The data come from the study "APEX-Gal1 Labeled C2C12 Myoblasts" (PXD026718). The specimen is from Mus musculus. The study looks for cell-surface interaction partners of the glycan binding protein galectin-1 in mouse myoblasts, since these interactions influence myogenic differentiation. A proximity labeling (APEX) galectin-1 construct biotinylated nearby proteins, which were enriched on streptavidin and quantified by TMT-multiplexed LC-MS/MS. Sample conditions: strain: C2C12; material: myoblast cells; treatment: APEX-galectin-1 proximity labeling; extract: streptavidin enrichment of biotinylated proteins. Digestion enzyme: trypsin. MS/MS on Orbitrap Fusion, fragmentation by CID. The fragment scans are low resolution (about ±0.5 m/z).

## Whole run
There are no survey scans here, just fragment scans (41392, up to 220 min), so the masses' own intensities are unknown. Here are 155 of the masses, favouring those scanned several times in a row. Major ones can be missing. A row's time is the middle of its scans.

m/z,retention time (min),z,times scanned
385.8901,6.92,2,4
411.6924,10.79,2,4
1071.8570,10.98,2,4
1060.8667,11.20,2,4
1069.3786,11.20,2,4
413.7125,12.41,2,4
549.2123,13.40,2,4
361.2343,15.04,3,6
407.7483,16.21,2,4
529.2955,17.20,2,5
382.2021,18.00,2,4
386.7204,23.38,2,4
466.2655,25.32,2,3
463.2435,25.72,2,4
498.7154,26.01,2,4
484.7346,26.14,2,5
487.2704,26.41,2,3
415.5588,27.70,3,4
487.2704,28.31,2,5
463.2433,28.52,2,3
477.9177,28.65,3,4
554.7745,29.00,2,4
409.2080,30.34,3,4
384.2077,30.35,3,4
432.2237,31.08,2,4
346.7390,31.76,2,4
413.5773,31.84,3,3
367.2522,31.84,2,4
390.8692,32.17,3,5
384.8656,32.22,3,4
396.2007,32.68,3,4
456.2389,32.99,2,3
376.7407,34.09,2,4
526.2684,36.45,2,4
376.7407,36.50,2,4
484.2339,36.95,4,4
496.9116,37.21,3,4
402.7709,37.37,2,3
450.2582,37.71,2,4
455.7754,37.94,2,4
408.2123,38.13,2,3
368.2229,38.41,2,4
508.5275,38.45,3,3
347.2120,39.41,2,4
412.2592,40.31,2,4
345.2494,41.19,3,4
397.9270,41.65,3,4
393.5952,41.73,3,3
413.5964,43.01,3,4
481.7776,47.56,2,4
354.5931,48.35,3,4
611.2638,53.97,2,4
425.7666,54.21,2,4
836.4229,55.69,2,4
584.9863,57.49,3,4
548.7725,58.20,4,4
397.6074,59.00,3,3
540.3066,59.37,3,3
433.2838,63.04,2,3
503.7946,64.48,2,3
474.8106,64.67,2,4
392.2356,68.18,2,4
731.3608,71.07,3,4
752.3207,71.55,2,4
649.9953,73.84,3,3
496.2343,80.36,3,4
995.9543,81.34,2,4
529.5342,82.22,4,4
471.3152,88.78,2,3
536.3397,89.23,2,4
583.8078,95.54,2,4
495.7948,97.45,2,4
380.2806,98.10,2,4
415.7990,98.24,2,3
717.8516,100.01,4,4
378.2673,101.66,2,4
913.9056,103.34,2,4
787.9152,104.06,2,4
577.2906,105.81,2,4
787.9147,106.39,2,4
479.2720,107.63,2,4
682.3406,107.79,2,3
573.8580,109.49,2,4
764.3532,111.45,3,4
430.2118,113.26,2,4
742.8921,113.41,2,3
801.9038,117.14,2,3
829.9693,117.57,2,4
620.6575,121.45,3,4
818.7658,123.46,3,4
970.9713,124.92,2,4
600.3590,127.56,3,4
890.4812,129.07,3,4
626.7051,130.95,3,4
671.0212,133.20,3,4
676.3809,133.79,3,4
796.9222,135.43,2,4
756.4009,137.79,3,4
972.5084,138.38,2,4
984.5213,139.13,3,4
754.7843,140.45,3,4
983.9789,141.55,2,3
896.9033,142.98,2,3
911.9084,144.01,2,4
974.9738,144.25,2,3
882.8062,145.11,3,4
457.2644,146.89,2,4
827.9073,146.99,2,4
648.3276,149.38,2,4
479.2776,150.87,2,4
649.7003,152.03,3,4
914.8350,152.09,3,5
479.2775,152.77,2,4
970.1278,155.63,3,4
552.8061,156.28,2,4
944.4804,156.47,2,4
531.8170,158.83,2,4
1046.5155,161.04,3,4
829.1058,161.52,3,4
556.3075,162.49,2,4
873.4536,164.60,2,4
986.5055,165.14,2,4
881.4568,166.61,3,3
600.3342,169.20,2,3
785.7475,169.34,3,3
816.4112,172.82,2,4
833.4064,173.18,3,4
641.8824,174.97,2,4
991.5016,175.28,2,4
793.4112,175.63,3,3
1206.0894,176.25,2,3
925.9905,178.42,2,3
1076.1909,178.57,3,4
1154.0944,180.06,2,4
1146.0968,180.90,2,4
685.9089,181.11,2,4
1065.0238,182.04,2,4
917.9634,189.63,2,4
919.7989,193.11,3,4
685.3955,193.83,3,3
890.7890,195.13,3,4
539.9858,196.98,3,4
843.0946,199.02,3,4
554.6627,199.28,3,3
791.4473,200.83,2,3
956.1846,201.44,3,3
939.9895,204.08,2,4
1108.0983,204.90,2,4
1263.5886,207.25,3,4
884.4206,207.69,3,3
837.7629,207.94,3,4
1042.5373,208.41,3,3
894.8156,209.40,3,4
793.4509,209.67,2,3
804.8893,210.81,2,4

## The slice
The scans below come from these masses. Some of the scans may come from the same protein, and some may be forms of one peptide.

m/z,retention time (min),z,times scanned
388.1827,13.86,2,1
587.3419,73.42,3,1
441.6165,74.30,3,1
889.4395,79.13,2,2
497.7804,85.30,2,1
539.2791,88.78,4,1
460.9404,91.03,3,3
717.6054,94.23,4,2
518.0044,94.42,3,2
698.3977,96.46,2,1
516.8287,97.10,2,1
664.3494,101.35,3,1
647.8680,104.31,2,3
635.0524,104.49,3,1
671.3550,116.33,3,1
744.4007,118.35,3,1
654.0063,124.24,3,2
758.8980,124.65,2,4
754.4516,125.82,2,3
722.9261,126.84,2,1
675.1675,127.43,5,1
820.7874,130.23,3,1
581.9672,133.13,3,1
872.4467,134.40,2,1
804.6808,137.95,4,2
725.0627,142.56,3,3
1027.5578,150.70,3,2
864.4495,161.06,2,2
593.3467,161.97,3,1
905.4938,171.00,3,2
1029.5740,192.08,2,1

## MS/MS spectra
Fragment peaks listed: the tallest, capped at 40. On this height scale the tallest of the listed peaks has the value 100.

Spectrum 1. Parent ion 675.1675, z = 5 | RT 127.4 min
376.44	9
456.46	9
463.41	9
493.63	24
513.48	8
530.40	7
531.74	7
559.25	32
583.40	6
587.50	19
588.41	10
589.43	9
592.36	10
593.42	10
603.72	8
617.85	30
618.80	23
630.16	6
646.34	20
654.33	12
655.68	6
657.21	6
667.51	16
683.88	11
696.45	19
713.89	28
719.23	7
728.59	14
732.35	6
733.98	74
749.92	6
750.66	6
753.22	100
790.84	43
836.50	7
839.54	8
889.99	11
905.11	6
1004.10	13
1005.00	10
Candidates, best first:
* RLAAEDVTFIGPDTHAIQAMGDK(tmt)IESK(tmt) - secure
From: Propionyl-CoA carboxylase alpha chain, mitochondrial (Pcca, Q91ZA3)
Peak annotations:
- y1, 376.44
- y2, 463.41
- y3, 592.36
- y7^2, 617.85
- y9^2, 719.23
- y16^3, 733.98
- y17^3, 753.22
- y18^3, 790.84
- b10^2, 559.25
- b11^2, 587.50
- b18^3, 646.34
- b19^2, 1004.10
- b23^3, 889.99
- a5, 513.48

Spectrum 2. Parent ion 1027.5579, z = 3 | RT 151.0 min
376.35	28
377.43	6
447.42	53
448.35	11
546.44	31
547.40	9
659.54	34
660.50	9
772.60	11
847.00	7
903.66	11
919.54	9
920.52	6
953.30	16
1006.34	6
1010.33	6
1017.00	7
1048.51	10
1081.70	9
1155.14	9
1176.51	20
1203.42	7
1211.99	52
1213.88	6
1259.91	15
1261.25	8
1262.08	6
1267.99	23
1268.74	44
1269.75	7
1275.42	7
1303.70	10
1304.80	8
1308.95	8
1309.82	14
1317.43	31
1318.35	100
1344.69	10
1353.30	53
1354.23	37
Candidates, best first:
* LQVEHPVTEC(cam)ITGLDLVQEM(ox)ILVAK(tmt) - probable
From: Propionyl-CoA carboxylase alpha chain, mitochondrial (Pcca, Q91ZA3)
Peak annotations:
- y1, 376.35
- y2, 447.42
- y3, 546.44
- y4, 659.54
- y5, 772.60
- y6, 919.54
- y7, 1048.51
- b15^2, 847.00
- b16^2, 903.66
- b17^2, 953.30
- b18^2, 1017.00
- b19^2, 1081.70
- b20^2, 1155.14
- b21^2, 1211.99
- b22^2, 1267.99
- b23^2, 1317.43
- b24^2, 1353.30
- b10-17, 1176.51
- b23-18^2, 1308.95
- b24-17^2 or b24-18^2, 1344.69
- y1+i, 377.43
- y2+i, 448.35
- y3+i, 547.40
- y4+i, 660.50
- y6+i, 920.52

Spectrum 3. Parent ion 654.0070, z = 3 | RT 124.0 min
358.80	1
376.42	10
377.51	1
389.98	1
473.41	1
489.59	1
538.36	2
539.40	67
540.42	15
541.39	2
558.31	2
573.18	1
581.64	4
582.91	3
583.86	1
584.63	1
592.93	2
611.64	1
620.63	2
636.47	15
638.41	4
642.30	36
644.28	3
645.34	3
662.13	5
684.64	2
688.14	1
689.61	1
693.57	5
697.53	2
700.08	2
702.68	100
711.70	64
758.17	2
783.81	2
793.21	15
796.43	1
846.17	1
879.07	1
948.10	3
Candidates, best first:
* EAGGNM(ox)SIQFLGTVYK(tmt) - favoured
From: Propionyl-CoA carboxylase alpha chain, mitochondrial (Pcca, Q91ZA3), if the peptide is right
Peak annotations:
- y1, 376.42
- y2, 539.40
- y3, 638.41
- b11^2, 582.91
- b13^2, 662.13
- b14^2, 711.70
- b15^2, 793.21
- b14-18^2, 702.68
- y1+i, 377.51
- y2+i, 540.42

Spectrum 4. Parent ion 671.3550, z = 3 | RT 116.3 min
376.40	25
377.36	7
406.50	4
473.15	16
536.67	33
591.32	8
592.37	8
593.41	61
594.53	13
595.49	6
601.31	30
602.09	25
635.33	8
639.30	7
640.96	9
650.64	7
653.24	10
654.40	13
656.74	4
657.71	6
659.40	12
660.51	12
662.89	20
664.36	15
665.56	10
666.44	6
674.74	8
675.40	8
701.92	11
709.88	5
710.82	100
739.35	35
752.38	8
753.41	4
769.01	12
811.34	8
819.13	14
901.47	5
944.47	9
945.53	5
Candidates, best first:
* (tmt)-AITSDNIQEFAGC(cam)K(tmt) - secure
From: Receptor tyrosine-protein kinase erbB-2 (Erbb2, P70424)
Peak annotations:
- y1, 376.40
- y3, 593.41
- y4, 664.36
- y5, 811.34
- y5^2, 406.50
- y8^2, 591.32
- b7, 944.47
- b7^2, 473.15
- b8^2, 536.67
- b9^2, 601.31
- b10^2, 674.74
- b11^2, 710.82
- b12^2, 739.35
- b13^2, 819.13
- y9-18^2, 639.30
- y1+i, 377.36
- y3+i, 594.53
- b7+i, 945.53

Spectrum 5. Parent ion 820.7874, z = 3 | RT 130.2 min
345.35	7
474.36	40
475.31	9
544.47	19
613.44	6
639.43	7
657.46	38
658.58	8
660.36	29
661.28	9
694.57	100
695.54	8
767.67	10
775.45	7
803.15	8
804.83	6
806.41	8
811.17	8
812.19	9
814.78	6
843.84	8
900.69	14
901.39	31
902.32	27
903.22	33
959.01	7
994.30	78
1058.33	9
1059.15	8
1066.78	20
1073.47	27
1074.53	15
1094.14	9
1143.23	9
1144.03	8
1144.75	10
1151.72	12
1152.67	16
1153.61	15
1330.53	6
Candidates, best first:
* (tmt)-VNTIPGFDGVVK(tmt)DADEAVR - secure
From: Propionyl-CoA carboxylase alpha chain, mitochondrial (Pcca, Q91ZA3)
Peak annotations:
- y3, 345.35
- y4, 474.36
- y6, 660.36
- y7, 775.45
- y11^2, 694.57
- y16^2, 959.01
- y18^2, 1066.78
- b3, 544.47
- b4, 657.46
- b8, 1073.47
- b12^2, 843.84
- b13^2, 901.39
- b15^2, 994.30
- b17^2, 1094.14
- b4-18, 639.43
- parent-18^3, 814.78
- y4+i, 475.31
- b4+i, 658.58
- y6+i, 661.28
- b8+i, 1074.53

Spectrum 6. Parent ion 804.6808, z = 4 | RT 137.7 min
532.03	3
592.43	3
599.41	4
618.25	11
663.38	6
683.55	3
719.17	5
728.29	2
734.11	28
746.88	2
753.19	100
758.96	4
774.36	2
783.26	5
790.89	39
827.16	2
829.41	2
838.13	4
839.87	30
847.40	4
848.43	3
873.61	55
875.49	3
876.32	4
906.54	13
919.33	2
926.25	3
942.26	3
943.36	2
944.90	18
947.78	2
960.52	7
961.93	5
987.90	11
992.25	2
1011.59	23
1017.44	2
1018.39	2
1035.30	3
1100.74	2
Compared with scan 1, this peptide measures about 156.11 Da lighter. Recurring here: scan 1's y3, y7^2, y17^3 and y18^3. Moved by the same mass, divided by the ion's charge: that scan's b19^2 to 926.25 (b18^2 here).
Candidates, best first:
* LAAEDVTFIGPDTHAIQAMGDK(tmt)IESK(tmt) - secure
From: Propionyl-CoA carboxylase alpha chain, mitochondrial (Pcca, Q91ZA3)
Peak annotations:
- y3, 592.43
- y5^2, 532.03
- y7^2, 618.25
- y17^3, 753.19
- y18^3, 790.89
- y20^3, 873.61
- y21^3, 906.54
- y22^3, 944.90
- y23^3, 987.90
- b6, 599.41
- b8, 847.40
- b9, 960.52
- b10, 1017.44
- b18^2, 926.25
- b8-18, 829.41
- y16^3 or b14^2, 734.11
- y19^3 or y11^2, 839.87
- b10+i, 1018.39

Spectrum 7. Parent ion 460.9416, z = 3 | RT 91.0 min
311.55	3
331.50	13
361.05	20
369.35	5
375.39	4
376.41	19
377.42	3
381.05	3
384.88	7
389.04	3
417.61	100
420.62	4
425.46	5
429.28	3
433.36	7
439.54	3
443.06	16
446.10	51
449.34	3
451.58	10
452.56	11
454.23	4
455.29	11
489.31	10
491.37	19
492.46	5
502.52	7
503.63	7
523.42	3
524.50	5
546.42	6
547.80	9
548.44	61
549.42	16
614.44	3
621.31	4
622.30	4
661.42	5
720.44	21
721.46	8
Candidates, best first:
* HIEIQVLGDK(tmt) - probable
From: Propionyl-CoA carboxylase alpha chain, mitochondrial (Pcca, Q91ZA3)
Peak annotations:
- y1, 376.41
- y2, 491.37
- y3, 548.44
- y4, 661.42
- y4^2, 331.50
- b5, 621.31
- b6, 720.44
- b6^2, 361.05
- b7^2, 417.61
- b8^2, 446.10
- parent-18^3, 455.29
- y1+i, 377.42
- y2+i, 492.46
- y3+i, 549.42
- b6+i, 721.46

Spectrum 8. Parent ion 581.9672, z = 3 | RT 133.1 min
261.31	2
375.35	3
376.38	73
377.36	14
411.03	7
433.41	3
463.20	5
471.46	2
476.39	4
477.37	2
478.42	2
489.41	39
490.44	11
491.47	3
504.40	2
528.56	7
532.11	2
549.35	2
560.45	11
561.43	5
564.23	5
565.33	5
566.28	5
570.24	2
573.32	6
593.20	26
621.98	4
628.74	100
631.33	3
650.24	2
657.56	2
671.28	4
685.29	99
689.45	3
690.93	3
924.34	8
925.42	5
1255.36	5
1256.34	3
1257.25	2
Candidates, best first:
* SYLNM(ox)DAIMEAIK(tmt) - probable
From: Propionyl-CoA carboxylase alpha chain, mitochondrial (Pcca, Q91ZA3)
Peak annotations:
- y1, 376.38
- y2, 489.41
- y4, 689.45
- y10^2, 690.93
- b8, 924.34
- b10^2, 593.20
- b11^2, 628.74
- b12^2, 685.29
- y2-18, 471.46
- y3 or y8^2, 560.45
- y1+i, 377.36
- y2+i, 490.44
- b8+i, 925.42

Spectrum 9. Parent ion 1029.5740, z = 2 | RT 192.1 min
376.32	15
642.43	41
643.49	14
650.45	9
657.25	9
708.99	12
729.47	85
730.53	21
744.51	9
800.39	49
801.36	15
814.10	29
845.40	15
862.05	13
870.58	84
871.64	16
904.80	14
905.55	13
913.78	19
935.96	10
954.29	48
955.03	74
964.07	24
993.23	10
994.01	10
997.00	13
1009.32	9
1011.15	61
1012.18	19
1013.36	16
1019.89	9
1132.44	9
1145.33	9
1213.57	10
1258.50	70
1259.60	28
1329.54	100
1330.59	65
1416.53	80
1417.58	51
Candidates, best first:
* (tmt)-LNVTSTWNLASPLLSVN - probable
From: Propionyl-CoA carboxylase alpha chain, mitochondrial (Pcca, Q91ZA3)
Peak annotations:
- y6, 642.43
- y7, 729.47
- y8, 800.39
- y11, 1213.57
- b4, 657.25
- b5, 744.51
- b6, 845.40
- b8, 1145.33
- b9, 1258.50
- b10, 1329.54
- b11, 1416.53
- y6+i, 643.49
- y7+i, 730.53
- y8+i, 801.36
- b9+i, 1259.60
- b10+i, 1330.59
- b11+i, 1417.58

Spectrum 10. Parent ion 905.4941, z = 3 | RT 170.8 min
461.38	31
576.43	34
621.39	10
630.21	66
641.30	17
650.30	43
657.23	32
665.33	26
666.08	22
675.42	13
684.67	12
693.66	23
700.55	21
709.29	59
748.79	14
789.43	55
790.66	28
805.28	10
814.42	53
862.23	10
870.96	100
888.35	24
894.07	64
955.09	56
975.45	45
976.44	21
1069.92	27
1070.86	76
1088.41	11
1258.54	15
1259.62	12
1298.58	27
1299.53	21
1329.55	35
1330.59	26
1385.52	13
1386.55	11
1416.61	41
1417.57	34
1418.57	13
Against scan 9, the neutral mass is about 656.33 Da heavier. The peaks in common include that scan's b4, b9, b10 and b11. Moved by the same mass: that scan's y6 to 1298.58 (y12 here), y7 to 1385.52 (y13 here).
Candidates, best first:
* (tmt)-LNVTSTWNLASPLLSVNVDGTQR - secure
From: Propionyl-CoA carboxylase alpha chain, mitochondrial (Pcca, Q91ZA3)
Peak annotations:
- y4, 461.38
- y5, 576.43
- y6, 675.42
- y7, 789.43
- y8, 888.35
- y9, 975.45
- y10, 1088.41
- y12, 1298.58
- y12^2, 650.30
- y13, 1385.52
- y13^2, 693.66
- b4, 657.23
- b9, 1258.54
- b10, 1329.55
- b10^2, 665.33
- b11, 1416.61
- b11^2, 709.29
- b13^2, 814.42
- b14^2, 870.96
- b18^2, 1069.92
- y12-17^2 or y12-18^2, 641.30
- y9+i, 976.44
- b9+i, 1259.62
- y12+i, 1299.53
- b10+i, 1330.59
- y13+i, 1386.55
- b11+i, 1417.57

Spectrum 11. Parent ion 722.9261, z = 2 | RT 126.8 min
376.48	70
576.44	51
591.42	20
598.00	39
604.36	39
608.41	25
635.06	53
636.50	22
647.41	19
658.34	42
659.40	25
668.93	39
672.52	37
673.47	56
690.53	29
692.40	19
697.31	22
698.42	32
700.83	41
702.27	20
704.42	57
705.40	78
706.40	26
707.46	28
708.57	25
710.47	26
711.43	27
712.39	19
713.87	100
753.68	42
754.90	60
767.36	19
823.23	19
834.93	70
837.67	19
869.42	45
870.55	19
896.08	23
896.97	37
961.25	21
Candidates, best first:
* (tmt)-LFTYDSIK(tmt) - probable
From: Interferon-activable protein 202 (Ifi202, Q9R002)
Peak annotations:
- y1, 376.48
- y3, 576.44
- b3, 591.42
- b5, 869.42
- parent-18^2, 713.87
- b5+i, 870.55

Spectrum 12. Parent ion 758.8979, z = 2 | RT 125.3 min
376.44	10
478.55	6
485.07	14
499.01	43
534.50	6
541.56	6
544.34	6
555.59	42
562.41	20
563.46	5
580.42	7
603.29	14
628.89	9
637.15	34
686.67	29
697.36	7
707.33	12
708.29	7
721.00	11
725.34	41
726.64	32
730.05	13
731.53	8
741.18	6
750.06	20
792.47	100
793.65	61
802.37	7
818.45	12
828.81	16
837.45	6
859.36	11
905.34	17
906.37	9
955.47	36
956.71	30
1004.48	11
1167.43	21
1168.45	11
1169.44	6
Candidates, best first:
* FLSDVYPDGFK(tmt) - secure
From: Propionyl-CoA carboxylase alpha chain, mitochondrial (Pcca, Q91ZA3)
Peak annotations:
- y1, 376.44
- y3, 580.42
- y5, 792.47
- y6, 955.47
- y6^2, 478.55
- y9^2, 628.89
- b6, 725.34
- b5-18, 544.34
- b6-18, 707.33
- a6, 697.36
- b5 or y3-18, 562.41
- parent-18^2, 750.06
- b6-18+i, 708.29
- y5+i, 793.65

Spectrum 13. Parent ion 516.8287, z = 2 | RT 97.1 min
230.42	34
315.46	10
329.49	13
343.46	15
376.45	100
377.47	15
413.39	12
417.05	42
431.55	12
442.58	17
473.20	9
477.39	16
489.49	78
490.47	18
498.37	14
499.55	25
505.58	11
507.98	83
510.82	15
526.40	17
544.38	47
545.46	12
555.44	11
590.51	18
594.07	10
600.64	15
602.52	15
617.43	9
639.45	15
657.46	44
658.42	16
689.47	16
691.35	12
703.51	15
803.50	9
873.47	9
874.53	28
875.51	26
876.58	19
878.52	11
Candidates, best first:
* SLTEILK(tmt) - probable
From: Receptor tyrosine-protein kinase erbB-2 (Erbb2, P70424) (or a close relative)
Peak annotations:
- y1, 376.45
- y2, 489.49
- y3, 602.52
- y5^2, 417.05
- b5, 544.38
- b6, 657.46
- b5-18, 526.40
- b6-18, 639.45
- parent-18^2, 507.98
- y1+i, 377.47
- y2+i, 490.47
- b5+i, 545.46
- b6+i, 658.42

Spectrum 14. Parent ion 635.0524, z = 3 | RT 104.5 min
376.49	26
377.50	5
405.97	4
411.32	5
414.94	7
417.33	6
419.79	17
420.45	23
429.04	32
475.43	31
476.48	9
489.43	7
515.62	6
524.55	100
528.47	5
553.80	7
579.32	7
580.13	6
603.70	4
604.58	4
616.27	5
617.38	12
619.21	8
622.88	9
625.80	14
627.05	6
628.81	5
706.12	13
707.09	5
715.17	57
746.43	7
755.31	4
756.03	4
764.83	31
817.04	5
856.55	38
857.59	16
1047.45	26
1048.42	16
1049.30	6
Candidates, best first:
* AK(tmt)VNTIPGFDGVVK(tmt) - favoured
From: Propionyl-CoA carboxylase alpha chain, mitochondrial (Pcca, Q91ZA3), if the peptide is right
Peak annotations:
- y1, 376.49
- y2, 475.43
- y5, 746.43
- y8, 1047.45
- y8^2, 524.55
- b3, 528.47
- b6, 856.55
- b9^2, 579.32
- b12^2, 715.17
- b13^2, 764.83
- b2-18, 411.32
- b12-18^2, 706.12
- b6^2 or b2, 429.04
- y1+i, 377.50
- y2+i, 476.48
- b6+i, 857.59
- y8+i, 1048.42

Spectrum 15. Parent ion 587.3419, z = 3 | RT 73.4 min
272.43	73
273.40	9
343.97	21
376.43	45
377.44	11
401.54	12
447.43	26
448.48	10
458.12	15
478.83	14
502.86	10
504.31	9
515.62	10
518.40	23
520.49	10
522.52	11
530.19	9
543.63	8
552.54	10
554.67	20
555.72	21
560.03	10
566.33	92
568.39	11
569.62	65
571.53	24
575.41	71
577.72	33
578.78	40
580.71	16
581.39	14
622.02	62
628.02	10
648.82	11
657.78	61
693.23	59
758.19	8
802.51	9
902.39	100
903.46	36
Candidates, best first:
* K(tmt)LWEEQQAAAK(tmt) - uncertain
* (tmt)-KLWEEQQAAAK(tmt) - outside chance
From: Glucosidase 2 subunit beta (Prkcsh, O08795), if the peptide is right
Peak annotations for the leading candidate:
- y1, 376.43
- y2, 447.43
- y3, 518.40
- y8^2, 552.54
- b6^2, 522.52
- b8^2, 622.02
- b10^2, 693.23
- y4-18, 571.53
- b9^2 or b3, 657.78
- y1+i, 377.44
- y2+i, 448.48

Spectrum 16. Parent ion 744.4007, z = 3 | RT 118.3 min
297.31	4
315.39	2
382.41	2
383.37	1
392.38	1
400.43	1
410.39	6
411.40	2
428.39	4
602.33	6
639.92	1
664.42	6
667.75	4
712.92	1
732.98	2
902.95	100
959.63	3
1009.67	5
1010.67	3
Candidates, best first:
* VNTIPGFDGVVK(tmt)DADEAVR - uncertain
From: Propionyl-CoA carboxylase alpha chain, mitochondrial (Pcca, Q91ZA3), if the peptide is right
Peak annotations:
- y15^2, 902.95
- y15^3, 602.33
- y17^2, 1009.67
- b3, 315.39
- b4, 428.39
- b3-18, 297.31
- b4-18, 410.39
- b4-18+i, 411.40

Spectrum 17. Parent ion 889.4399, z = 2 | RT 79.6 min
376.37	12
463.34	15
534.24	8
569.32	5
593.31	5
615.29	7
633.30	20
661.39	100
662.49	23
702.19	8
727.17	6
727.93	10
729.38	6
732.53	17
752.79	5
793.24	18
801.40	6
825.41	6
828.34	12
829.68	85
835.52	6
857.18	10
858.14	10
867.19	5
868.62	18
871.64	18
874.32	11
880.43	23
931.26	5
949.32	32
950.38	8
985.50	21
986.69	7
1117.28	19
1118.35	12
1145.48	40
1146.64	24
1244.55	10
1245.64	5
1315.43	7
Candidates, best first:
* M(ox)ADEAVC(cam)VGPAPTSK(tmt) - secure
From: Propionyl-CoA carboxylase alpha chain, mitochondrial (Pcca, Q91ZA3)
Peak annotations:
- y1, 376.37
- y2, 463.34
- y4, 661.39
- y5, 732.53
- y6, 829.68
- y8, 985.50
- y9, 1145.48
- y10, 1244.55
- b5, 534.24
- b6, 633.30
- b7, 793.24
- b9, 949.32
- b11, 1117.28
- b13, 1315.43
- y7-18, 868.62
- b6-18, 615.29
- b8-18, 874.32
- b9-18, 931.26
- parent-18^2, 880.43
- y4+i, 662.49
- b9+i, 950.38
- y8+i, 986.69
- b11+i, 1118.35
- y9+i, 1146.64
- y10+i, 1245.64

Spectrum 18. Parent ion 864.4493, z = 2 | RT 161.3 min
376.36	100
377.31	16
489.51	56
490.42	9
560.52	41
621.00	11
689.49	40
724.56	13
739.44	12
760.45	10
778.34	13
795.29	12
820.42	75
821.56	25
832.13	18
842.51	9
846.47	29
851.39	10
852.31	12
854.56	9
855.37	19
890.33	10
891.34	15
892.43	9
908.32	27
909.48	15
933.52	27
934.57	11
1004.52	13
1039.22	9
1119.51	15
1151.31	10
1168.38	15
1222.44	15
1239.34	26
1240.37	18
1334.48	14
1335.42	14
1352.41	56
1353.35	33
Compared with scan 8, the neutral mass is about 16.00 Da lighter. The peaks in common include that scan's y1, y2 and y4. Shifted by that mass: that scan's b8 to 908.32.
Candidates, best first:
* SYLNMDAIMEAIK(tmt) - secure
From: Propionyl-CoA carboxylase alpha chain, mitochondrial (Pcca, Q91ZA3)
Peak annotations:
- y1, 376.36
- y2, 489.51
- y4, 689.49
- y5, 820.42
- y6, 933.52
- y7, 1004.52
- y8, 1119.51
- y11^2, 739.44
- b7, 795.29
- b8, 908.32
- b9, 1039.22
- b10, 1168.38
- b11, 1239.34
- b12, 1352.41
- b7-17, 778.34
- b8-18, 890.33
- b8-17, 891.34
- b10-17, 1151.31
- b11-17, 1222.44
- b12-18, 1334.48
- b12-17, 1335.42
- y3 or y8^2, 560.52
- parent-18^2, 855.37
- y1+i, 377.31
- y2+i, 490.42
- y5+i, 821.56
- b8-17+i, 892.43
- b8+i, 909.48
- y6+i, 934.57
- b11+i, 1240.37
- b12+i, 1353.35

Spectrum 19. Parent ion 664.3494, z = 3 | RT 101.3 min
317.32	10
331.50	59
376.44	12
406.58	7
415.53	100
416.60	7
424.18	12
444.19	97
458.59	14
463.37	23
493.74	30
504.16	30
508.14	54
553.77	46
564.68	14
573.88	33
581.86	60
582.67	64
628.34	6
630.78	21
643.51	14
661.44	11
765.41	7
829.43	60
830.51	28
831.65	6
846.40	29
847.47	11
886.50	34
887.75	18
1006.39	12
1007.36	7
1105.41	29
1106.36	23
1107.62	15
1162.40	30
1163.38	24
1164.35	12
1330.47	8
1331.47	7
Relative to scan 17, this peptide measures about 213.16 Da heavier. Shared peaks include that scan's y1, y2, y4 and y6. Shifted by that mass: scan 17's b6 to 846.40, b7 to 1006.39, b9 to 1162.40, b11 to 1330.47.
Candidates, best first:
* (tmt)-MADEAVC(cam)VGPAPTSK(tmt) - secure
From: Propionyl-CoA carboxylase alpha chain, mitochondrial (Pcca, Q91ZA3)
Peak annotations:
- y1, 376.44
- y2, 463.37
- y4, 661.44
- y4^2, 331.50
- y6, 829.43
- y6^2, 415.53
- y7, 886.50
- y7^2, 444.19
- y8^2, 493.74
- b6, 846.40
- b7, 1006.39
- b7^2, 504.16
- b8, 1105.41
- b9, 1162.40
- b9^2, 581.86
- b10^2, 630.78
- b11, 1330.47
- y4-18, 643.51
- y6+i, 830.51
- b6+i, 847.47
- b7+i, 1007.36
- b8+i, 1106.36
- b9+i, 1163.38
- b11+i, 1331.47

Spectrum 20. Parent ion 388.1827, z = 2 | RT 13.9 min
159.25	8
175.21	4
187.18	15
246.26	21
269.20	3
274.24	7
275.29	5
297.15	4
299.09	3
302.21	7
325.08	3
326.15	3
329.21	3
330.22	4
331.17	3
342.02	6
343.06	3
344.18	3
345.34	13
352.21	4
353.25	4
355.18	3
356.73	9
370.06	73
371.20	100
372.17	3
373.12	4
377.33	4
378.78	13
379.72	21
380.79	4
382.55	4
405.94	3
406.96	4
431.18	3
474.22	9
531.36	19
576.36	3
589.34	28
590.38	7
Candidates, best first:
* DADEAVR - secure
From: Propionyl-CoA carboxylase alpha chain, mitochondrial (Pcca, Q91ZA3)
Peak annotations:
- y1, 175.21
- y3, 345.34
- y5, 589.34
- b2, 187.18
- b3, 302.21
- b4, 431.18
- a2, 159.25
- y4 or a5, 474.22
- y5+i, 590.38

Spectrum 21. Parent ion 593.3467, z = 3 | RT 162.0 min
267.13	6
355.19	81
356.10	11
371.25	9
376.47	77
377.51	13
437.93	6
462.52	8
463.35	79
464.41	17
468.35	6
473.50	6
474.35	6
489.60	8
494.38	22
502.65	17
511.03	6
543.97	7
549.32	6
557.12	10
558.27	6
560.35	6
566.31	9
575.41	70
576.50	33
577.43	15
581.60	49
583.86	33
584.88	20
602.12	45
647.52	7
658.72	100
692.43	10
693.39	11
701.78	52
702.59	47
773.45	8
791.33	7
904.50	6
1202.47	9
Candidates, best first:
* LTTDFNVIVQALSK(tmt) - secure
From: Lupus La protein homolog (Ssb, P32067)
Peak annotations:
- y1, 376.47
- y2, 463.35
- y3, 576.50
- y4, 647.52
- y6^2, 437.93
- y7^2, 494.38
- y8^2, 543.97
- b6, 692.43
- b7, 791.33
- b8, 904.50
- b9^2, 502.65
- b10^2, 566.31
- b11^2, 602.12
- b12^2, 658.72
- b13^2, 701.78
- b5-18, 560.35
- b7-18 or y12-18^2, 773.45
- y1+i, 377.51
- y2+i, 464.41
- y3+i, 577.43

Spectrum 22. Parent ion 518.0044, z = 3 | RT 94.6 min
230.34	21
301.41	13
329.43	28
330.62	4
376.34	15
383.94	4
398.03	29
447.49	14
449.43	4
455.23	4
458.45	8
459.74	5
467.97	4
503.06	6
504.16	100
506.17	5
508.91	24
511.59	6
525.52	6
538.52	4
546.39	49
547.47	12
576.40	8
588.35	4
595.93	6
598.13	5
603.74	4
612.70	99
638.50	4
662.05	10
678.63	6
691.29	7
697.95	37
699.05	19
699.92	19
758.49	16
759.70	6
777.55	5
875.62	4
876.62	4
Candidates, best first:
* (tmt)-VPVIRPDVAK(tmt) - secure
From: Propionyl-CoA carboxylase alpha chain, mitochondrial (Pcca, Q91ZA3)
Peak annotations:
- y1, 376.34
- y2, 447.49
- y3, 546.39
- y5, 758.49
- y9^2, 612.70
- b1, 329.43
- b3, 525.52
- b4, 638.50
- b5^2, 398.03
- b7^2, 504.16
- a1, 301.41
- y3+i, 547.47

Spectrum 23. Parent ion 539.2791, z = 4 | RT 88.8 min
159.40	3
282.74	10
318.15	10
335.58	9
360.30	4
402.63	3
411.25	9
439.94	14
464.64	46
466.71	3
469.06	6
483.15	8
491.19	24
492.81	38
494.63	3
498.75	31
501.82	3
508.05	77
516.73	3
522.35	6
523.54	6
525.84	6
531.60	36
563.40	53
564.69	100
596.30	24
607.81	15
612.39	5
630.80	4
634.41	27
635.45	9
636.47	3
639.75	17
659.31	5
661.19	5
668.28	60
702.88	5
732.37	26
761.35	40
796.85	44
Candidates, best first:
* HK(tmt)QEDIPISGWAVEC(cam)R - secure
From: Propionyl-CoA carboxylase alpha chain, mitochondrial (Pcca, Q91ZA3)
Peak annotations:
- y2, 335.58
- y3, 464.64
- y4, 563.40
- y5, 634.41
- y8^2, 483.15
- b6^2, 491.19
- b8^2, 596.30
- b9^2, 639.75
- b10^2, 668.28
- b11^2, 761.35
- b11^3, 508.05
- b12^2, 796.85
- b12^3, 531.60
- b13^3, 564.69
- b14^3, 607.81
- immonium W, 159.40
- y5+i, 635.45

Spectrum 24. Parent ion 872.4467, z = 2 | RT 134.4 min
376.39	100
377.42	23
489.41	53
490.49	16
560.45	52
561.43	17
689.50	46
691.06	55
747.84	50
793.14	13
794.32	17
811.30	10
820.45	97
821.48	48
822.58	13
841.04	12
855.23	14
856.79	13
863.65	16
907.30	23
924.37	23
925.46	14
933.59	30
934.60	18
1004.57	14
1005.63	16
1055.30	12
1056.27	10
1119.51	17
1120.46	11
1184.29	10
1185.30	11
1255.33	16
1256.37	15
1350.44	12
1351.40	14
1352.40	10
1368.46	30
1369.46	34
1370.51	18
The same neutral mass as scan 8, in a different charge state. Recurring here: that scan's b8, y1, y2, y4 and y10^2.
Candidates, best first:
* SYLNM(ox)DAIMEAIK(tmt) - secure
From: Propionyl-CoA carboxylase alpha chain, mitochondrial (Pcca, Q91ZA3)
Peak annotations:
- y1, 376.39
- y2, 489.41
- y3, 560.45
- y4, 689.50
- y5, 820.45
- y6, 933.59
- y7, 1004.57
- y8, 1119.51
- y10^2, 691.06
- y11^2, 747.84
- b7, 811.30
- b8, 924.37
- b9, 1055.30
- b10, 1184.29
- b11, 1255.33
- b12, 1368.46
- b7-17, 794.32
- b8-17, 907.30
- parent-18^2, 863.65
- y1+i, 377.42
- y2+i, 490.49
- y3+i, 561.43
- y5+i, 821.48
- b8+i, 925.46
- y6+i, 934.60
- b9+i, 1056.27
- y8+i, 1120.46
- b11+i, 1256.37

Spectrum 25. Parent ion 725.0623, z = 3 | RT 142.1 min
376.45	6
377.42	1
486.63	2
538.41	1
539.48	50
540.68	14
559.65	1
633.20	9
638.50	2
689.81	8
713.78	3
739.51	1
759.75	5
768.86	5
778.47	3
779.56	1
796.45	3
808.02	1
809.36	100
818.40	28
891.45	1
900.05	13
Candidates, best first:
* (tmt)-EAGGNMSIQFLGTVYK(tmt) - probable
From: Propionyl-CoA carboxylase alpha chain, mitochondrial (Pcca, Q91ZA3)
Peak annotations:
- y1, 376.45
- y2, 539.48
- y5, 796.45
- b10^2, 633.20
- b11^2, 689.81
- b13^2, 768.86
- b14^2, 818.40
- y5-18, 778.47
- b13-18^2, 759.75
- b14-18^2, 809.36
- y1+i, 377.42
- y2+i, 540.68
- y5-18+i, 779.56

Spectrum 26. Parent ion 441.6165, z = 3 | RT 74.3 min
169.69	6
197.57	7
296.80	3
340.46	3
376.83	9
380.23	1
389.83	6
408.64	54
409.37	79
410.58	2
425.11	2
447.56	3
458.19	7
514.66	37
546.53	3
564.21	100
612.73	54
Relative to scan 22, the neutral mass is about 229.16 Da lighter. Shared peaks include scan 22's y2, y3 and y9^2. Shifted by that mass: that scan's b4 to 409.37.
Candidates, best first:
* VPVIRPDVAK(tmt) - secure
From: Propionyl-CoA carboxylase alpha chain, mitochondrial (Pcca, Q91ZA3)
Peak annotations:
- y2, 447.56
- y3, 546.53
- y6^2, 458.19
- y7^2, 514.66
- y8^2, 564.21
- y9^2, 612.73
- b4, 409.37

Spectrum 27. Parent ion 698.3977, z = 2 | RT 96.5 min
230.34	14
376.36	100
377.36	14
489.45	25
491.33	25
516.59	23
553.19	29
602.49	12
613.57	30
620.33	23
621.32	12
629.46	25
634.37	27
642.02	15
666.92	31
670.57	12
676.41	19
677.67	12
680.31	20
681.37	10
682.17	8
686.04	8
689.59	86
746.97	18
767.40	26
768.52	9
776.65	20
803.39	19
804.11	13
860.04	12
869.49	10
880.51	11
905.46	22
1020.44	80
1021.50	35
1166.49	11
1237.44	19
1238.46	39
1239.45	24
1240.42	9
Candidates, best first:
* (tmt)-GTQLFEDK(tmt) - secure
From: Receptor tyrosine-protein kinase erbB-2 (Erbb2, P70424)
Peak annotations:
- y1, 376.36
- y2, 491.33
- y3, 620.33
- y4, 767.40
- y5, 880.51
- b4, 629.46
- b5, 776.65
- b6, 905.46
- b7, 1020.44
- parent-18^2, 689.59
- y1+i, 377.36
- y3+i, 621.32
- y4+i, 768.52
- b7+i, 1021.50

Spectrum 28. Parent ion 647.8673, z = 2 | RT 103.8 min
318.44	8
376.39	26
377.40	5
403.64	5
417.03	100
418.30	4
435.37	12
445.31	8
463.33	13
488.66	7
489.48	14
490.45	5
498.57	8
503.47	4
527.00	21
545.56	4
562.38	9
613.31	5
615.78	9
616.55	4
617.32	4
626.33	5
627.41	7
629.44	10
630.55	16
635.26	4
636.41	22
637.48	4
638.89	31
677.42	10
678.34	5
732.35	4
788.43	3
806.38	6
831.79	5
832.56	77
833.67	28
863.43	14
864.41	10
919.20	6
Candidates, best first:
* EIGYPVM(ox)IK(tmt) - secure
From: Propionyl-CoA carboxylase alpha chain, mitochondrial (Pcca, Q91ZA3)
Peak annotations:
- y1, 376.39
- y2, 489.48
- y3, 636.41
- y5, 832.56
- y5^2, 417.03
- y6^2, 498.57
- y7^2, 527.00
- b4, 463.33
- b7, 806.38
- b4-18, 445.31
- b7-18, 788.43
- parent-18^2, 638.89
- y1+i, 377.40
- y2+i, 490.45
- y3+i, 637.48
- y5+i, 833.67

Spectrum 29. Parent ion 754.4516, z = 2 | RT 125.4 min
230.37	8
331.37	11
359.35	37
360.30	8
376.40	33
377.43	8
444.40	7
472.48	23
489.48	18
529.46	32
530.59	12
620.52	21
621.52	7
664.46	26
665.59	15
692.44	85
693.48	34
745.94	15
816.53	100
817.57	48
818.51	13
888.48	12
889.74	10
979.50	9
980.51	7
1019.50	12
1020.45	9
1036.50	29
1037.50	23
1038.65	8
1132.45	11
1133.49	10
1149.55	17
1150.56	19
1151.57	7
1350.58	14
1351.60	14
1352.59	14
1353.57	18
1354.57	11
Compared with scan 28, the neutral mass is about 213.17 Da heavier. Shared peaks include that scan's y1 and y2. Moved by the same mass: that scan's b7 to 1019.50.
Candidates, best first:
* (tmt)-EIGYPVMIK(tmt) - secure
From: Propionyl-CoA carboxylase alpha chain, mitochondrial (Pcca, Q91ZA3)
Peak annotations:
- y1, 376.40
- y2, 489.48
- y3, 620.52
- y5, 816.53
- y6, 979.50
- y7, 1036.50
- y8, 1149.55
- b1, 359.35
- b2, 472.48
- b3, 529.46
- b4, 692.44
- b6, 888.48
- b7, 1019.50
- a1, 331.37
- a2, 444.40
- a4, 664.46
- b1+i, 360.30
- y1+i, 377.43
- b3+i, 530.59
- y3+i, 621.52
- b4+i, 693.48
- y5+i, 817.57
- y6+i, 980.51
- b7+i, 1020.45
- y7+i, 1037.50

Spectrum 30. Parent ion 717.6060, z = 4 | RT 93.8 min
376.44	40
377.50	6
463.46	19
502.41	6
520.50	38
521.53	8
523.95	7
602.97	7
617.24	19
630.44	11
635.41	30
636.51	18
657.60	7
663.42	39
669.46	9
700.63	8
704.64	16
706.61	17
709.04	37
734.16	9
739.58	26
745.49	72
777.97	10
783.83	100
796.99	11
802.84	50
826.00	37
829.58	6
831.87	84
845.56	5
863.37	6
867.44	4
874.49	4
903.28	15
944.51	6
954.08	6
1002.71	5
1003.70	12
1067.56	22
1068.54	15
Candidates, best first:
* LHDEDHTVVASNNGPAFTVEVDGSK(tmt) - probable
From: Propionyl-CoA carboxylase alpha chain, mitochondrial (Pcca, Q91ZA3)
Peak annotations:
- y1, 376.44
- y2, 463.46
- y3, 520.50
- y4, 635.41
- b11^2, 602.97
- b14^2, 745.49
- b16^2, 829.58
- b17^2, 903.28
- b19^3, 669.46
- b20^2, 1067.56
- b22^3, 783.83
- b23^3, 802.84
- y3-18, 502.41
- y6-18, 845.56
- y1+i, 377.50
- y3+i, 521.53

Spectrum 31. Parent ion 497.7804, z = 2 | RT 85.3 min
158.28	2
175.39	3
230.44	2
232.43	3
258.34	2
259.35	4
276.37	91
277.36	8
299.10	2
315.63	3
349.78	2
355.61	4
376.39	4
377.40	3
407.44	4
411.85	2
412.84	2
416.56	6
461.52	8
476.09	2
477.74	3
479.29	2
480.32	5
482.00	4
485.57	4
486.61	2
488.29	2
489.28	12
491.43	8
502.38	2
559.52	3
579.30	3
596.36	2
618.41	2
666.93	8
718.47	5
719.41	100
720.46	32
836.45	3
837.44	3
Candidates, best first:
* RTQVHPTR - outside chance
From: Coiled-coil domain-containing protein 80 (Ccdc80, Q8R2G6), if the peptide is right
Peak annotations:
- y1, 175.39
- y2, 276.37
- b4, 485.57
- b6, 719.41
- y2-17, 259.35
- b6+i, 720.46

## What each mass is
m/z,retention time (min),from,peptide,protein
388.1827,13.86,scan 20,DADEAVR,Pcca
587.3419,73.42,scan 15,K(tmt)LWEEQQAAAK(tmt) (only a guess),"Prkcsh, if the peptide is right"
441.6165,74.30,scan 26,VPVIRPDVAK(tmt),Pcca
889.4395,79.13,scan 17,M(ox)ADEAVC(cam)VGPAPTSK(tmt),Pcca
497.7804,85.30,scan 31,RTQVHPTR (only a guess),"Ccdc80, if the peptide is right"
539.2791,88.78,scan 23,HK(tmt)QEDIPISGWAVEC(cam)R,Pcca
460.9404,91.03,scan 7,HIEIQVLGDK(tmt),Pcca
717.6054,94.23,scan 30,LHDEDHTVVASNNGPAFTVEVDGSK(tmt),Pcca
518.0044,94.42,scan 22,(tmt)-VPVIRPDVAK(tmt),Pcca
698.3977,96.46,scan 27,(tmt)-GTQLFEDK(tmt),Erbb2
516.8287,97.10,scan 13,SLTEILK(tmt),Erbb2 (or a close relative)
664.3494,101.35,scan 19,(tmt)-MADEAVC(cam)VGPAPTSK(tmt),Pcca
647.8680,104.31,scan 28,EIGYPVM(ox)IK(tmt),Pcca
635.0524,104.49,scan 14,AK(tmt)VNTIPGFDGVVK(tmt) (uncertain),"Pcca, if the peptide is right"
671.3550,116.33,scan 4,(tmt)-AITSDNIQEFAGC(cam)K(tmt),Erbb2
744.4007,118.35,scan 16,VNTIPGFDGVVK(tmt)DADEAVR (uncertain),"Pcca, if the peptide is right"
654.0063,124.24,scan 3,EAGGNM(ox)SIQFLGTVYK(tmt) (uncertain),"Pcca, if the peptide is right"
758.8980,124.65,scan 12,FLSDVYPDGFK(tmt),Pcca
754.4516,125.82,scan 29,(tmt)-EIGYPVMIK(tmt),Pcca
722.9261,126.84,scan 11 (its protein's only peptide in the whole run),(tmt)-LFTYDSIK(tmt),Ifi202 (rests on one peptide)
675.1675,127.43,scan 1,RLAAEDVTFIGPDTHAIQAMGDK(tmt)IESK(tmt),Pcca
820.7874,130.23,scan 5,(tmt)-VNTIPGFDGVVK(tmt)DADEAVR,Pcca
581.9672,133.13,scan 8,SYLNM(ox)DAIMEAIK(tmt),Pcca
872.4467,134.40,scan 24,SYLNM(ox)DAIMEAIK(tmt),Pcca
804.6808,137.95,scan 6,LAAEDVTFIGPDTHAIQAMGDK(tmt)IESK(tmt),Pcca
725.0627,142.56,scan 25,(tmt)-EAGGNMSIQFLGTVYK(tmt),Pcca
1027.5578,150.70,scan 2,LQVEHPVTEC(cam)ITGLDLVQEM(ox)ILVAK(tmt),Pcca
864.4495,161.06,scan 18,SYLNMDAIMEAIK(tmt),Pcca
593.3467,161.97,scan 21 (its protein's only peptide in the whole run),LTTDFNVIVQALSK(tmt),Ssb (rests on one peptide)
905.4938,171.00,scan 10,(tmt)-LNVTSTWNLASPLLSVNVDGTQR,Pcca
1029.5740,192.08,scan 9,(tmt)-LNVTSTWNLASPLLSVN,Pcca

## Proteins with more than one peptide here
- Scans 1, 2, 5, 6, 7, 8, 9, 10, 12, 17, 18, 19, 20, 22, 23, 24, 25, 26, 28, 29 and 30: 16 peptides of Propionyl-CoA carboxylase alpha chain, mitochondrial (Pcca, Q91ZA3). These scans cover residues 101-128, 151-177, 185-203, 207-215, 265-274, 350-374, 380-395, 499-509, 545-554, 561-608 and 616-631 of its 724 residues. Scans 3, 14 and 16 may belong here too.
- Scans 4, 13 and 27: 3 peptides of Receptor tyrosine-protein kinase erbB-2 (Erbb2, P70424). These scans cover residues 104-111, 145-151 and 356-369 of its 1256 residues. 1 of the peptides could also come from a close relative.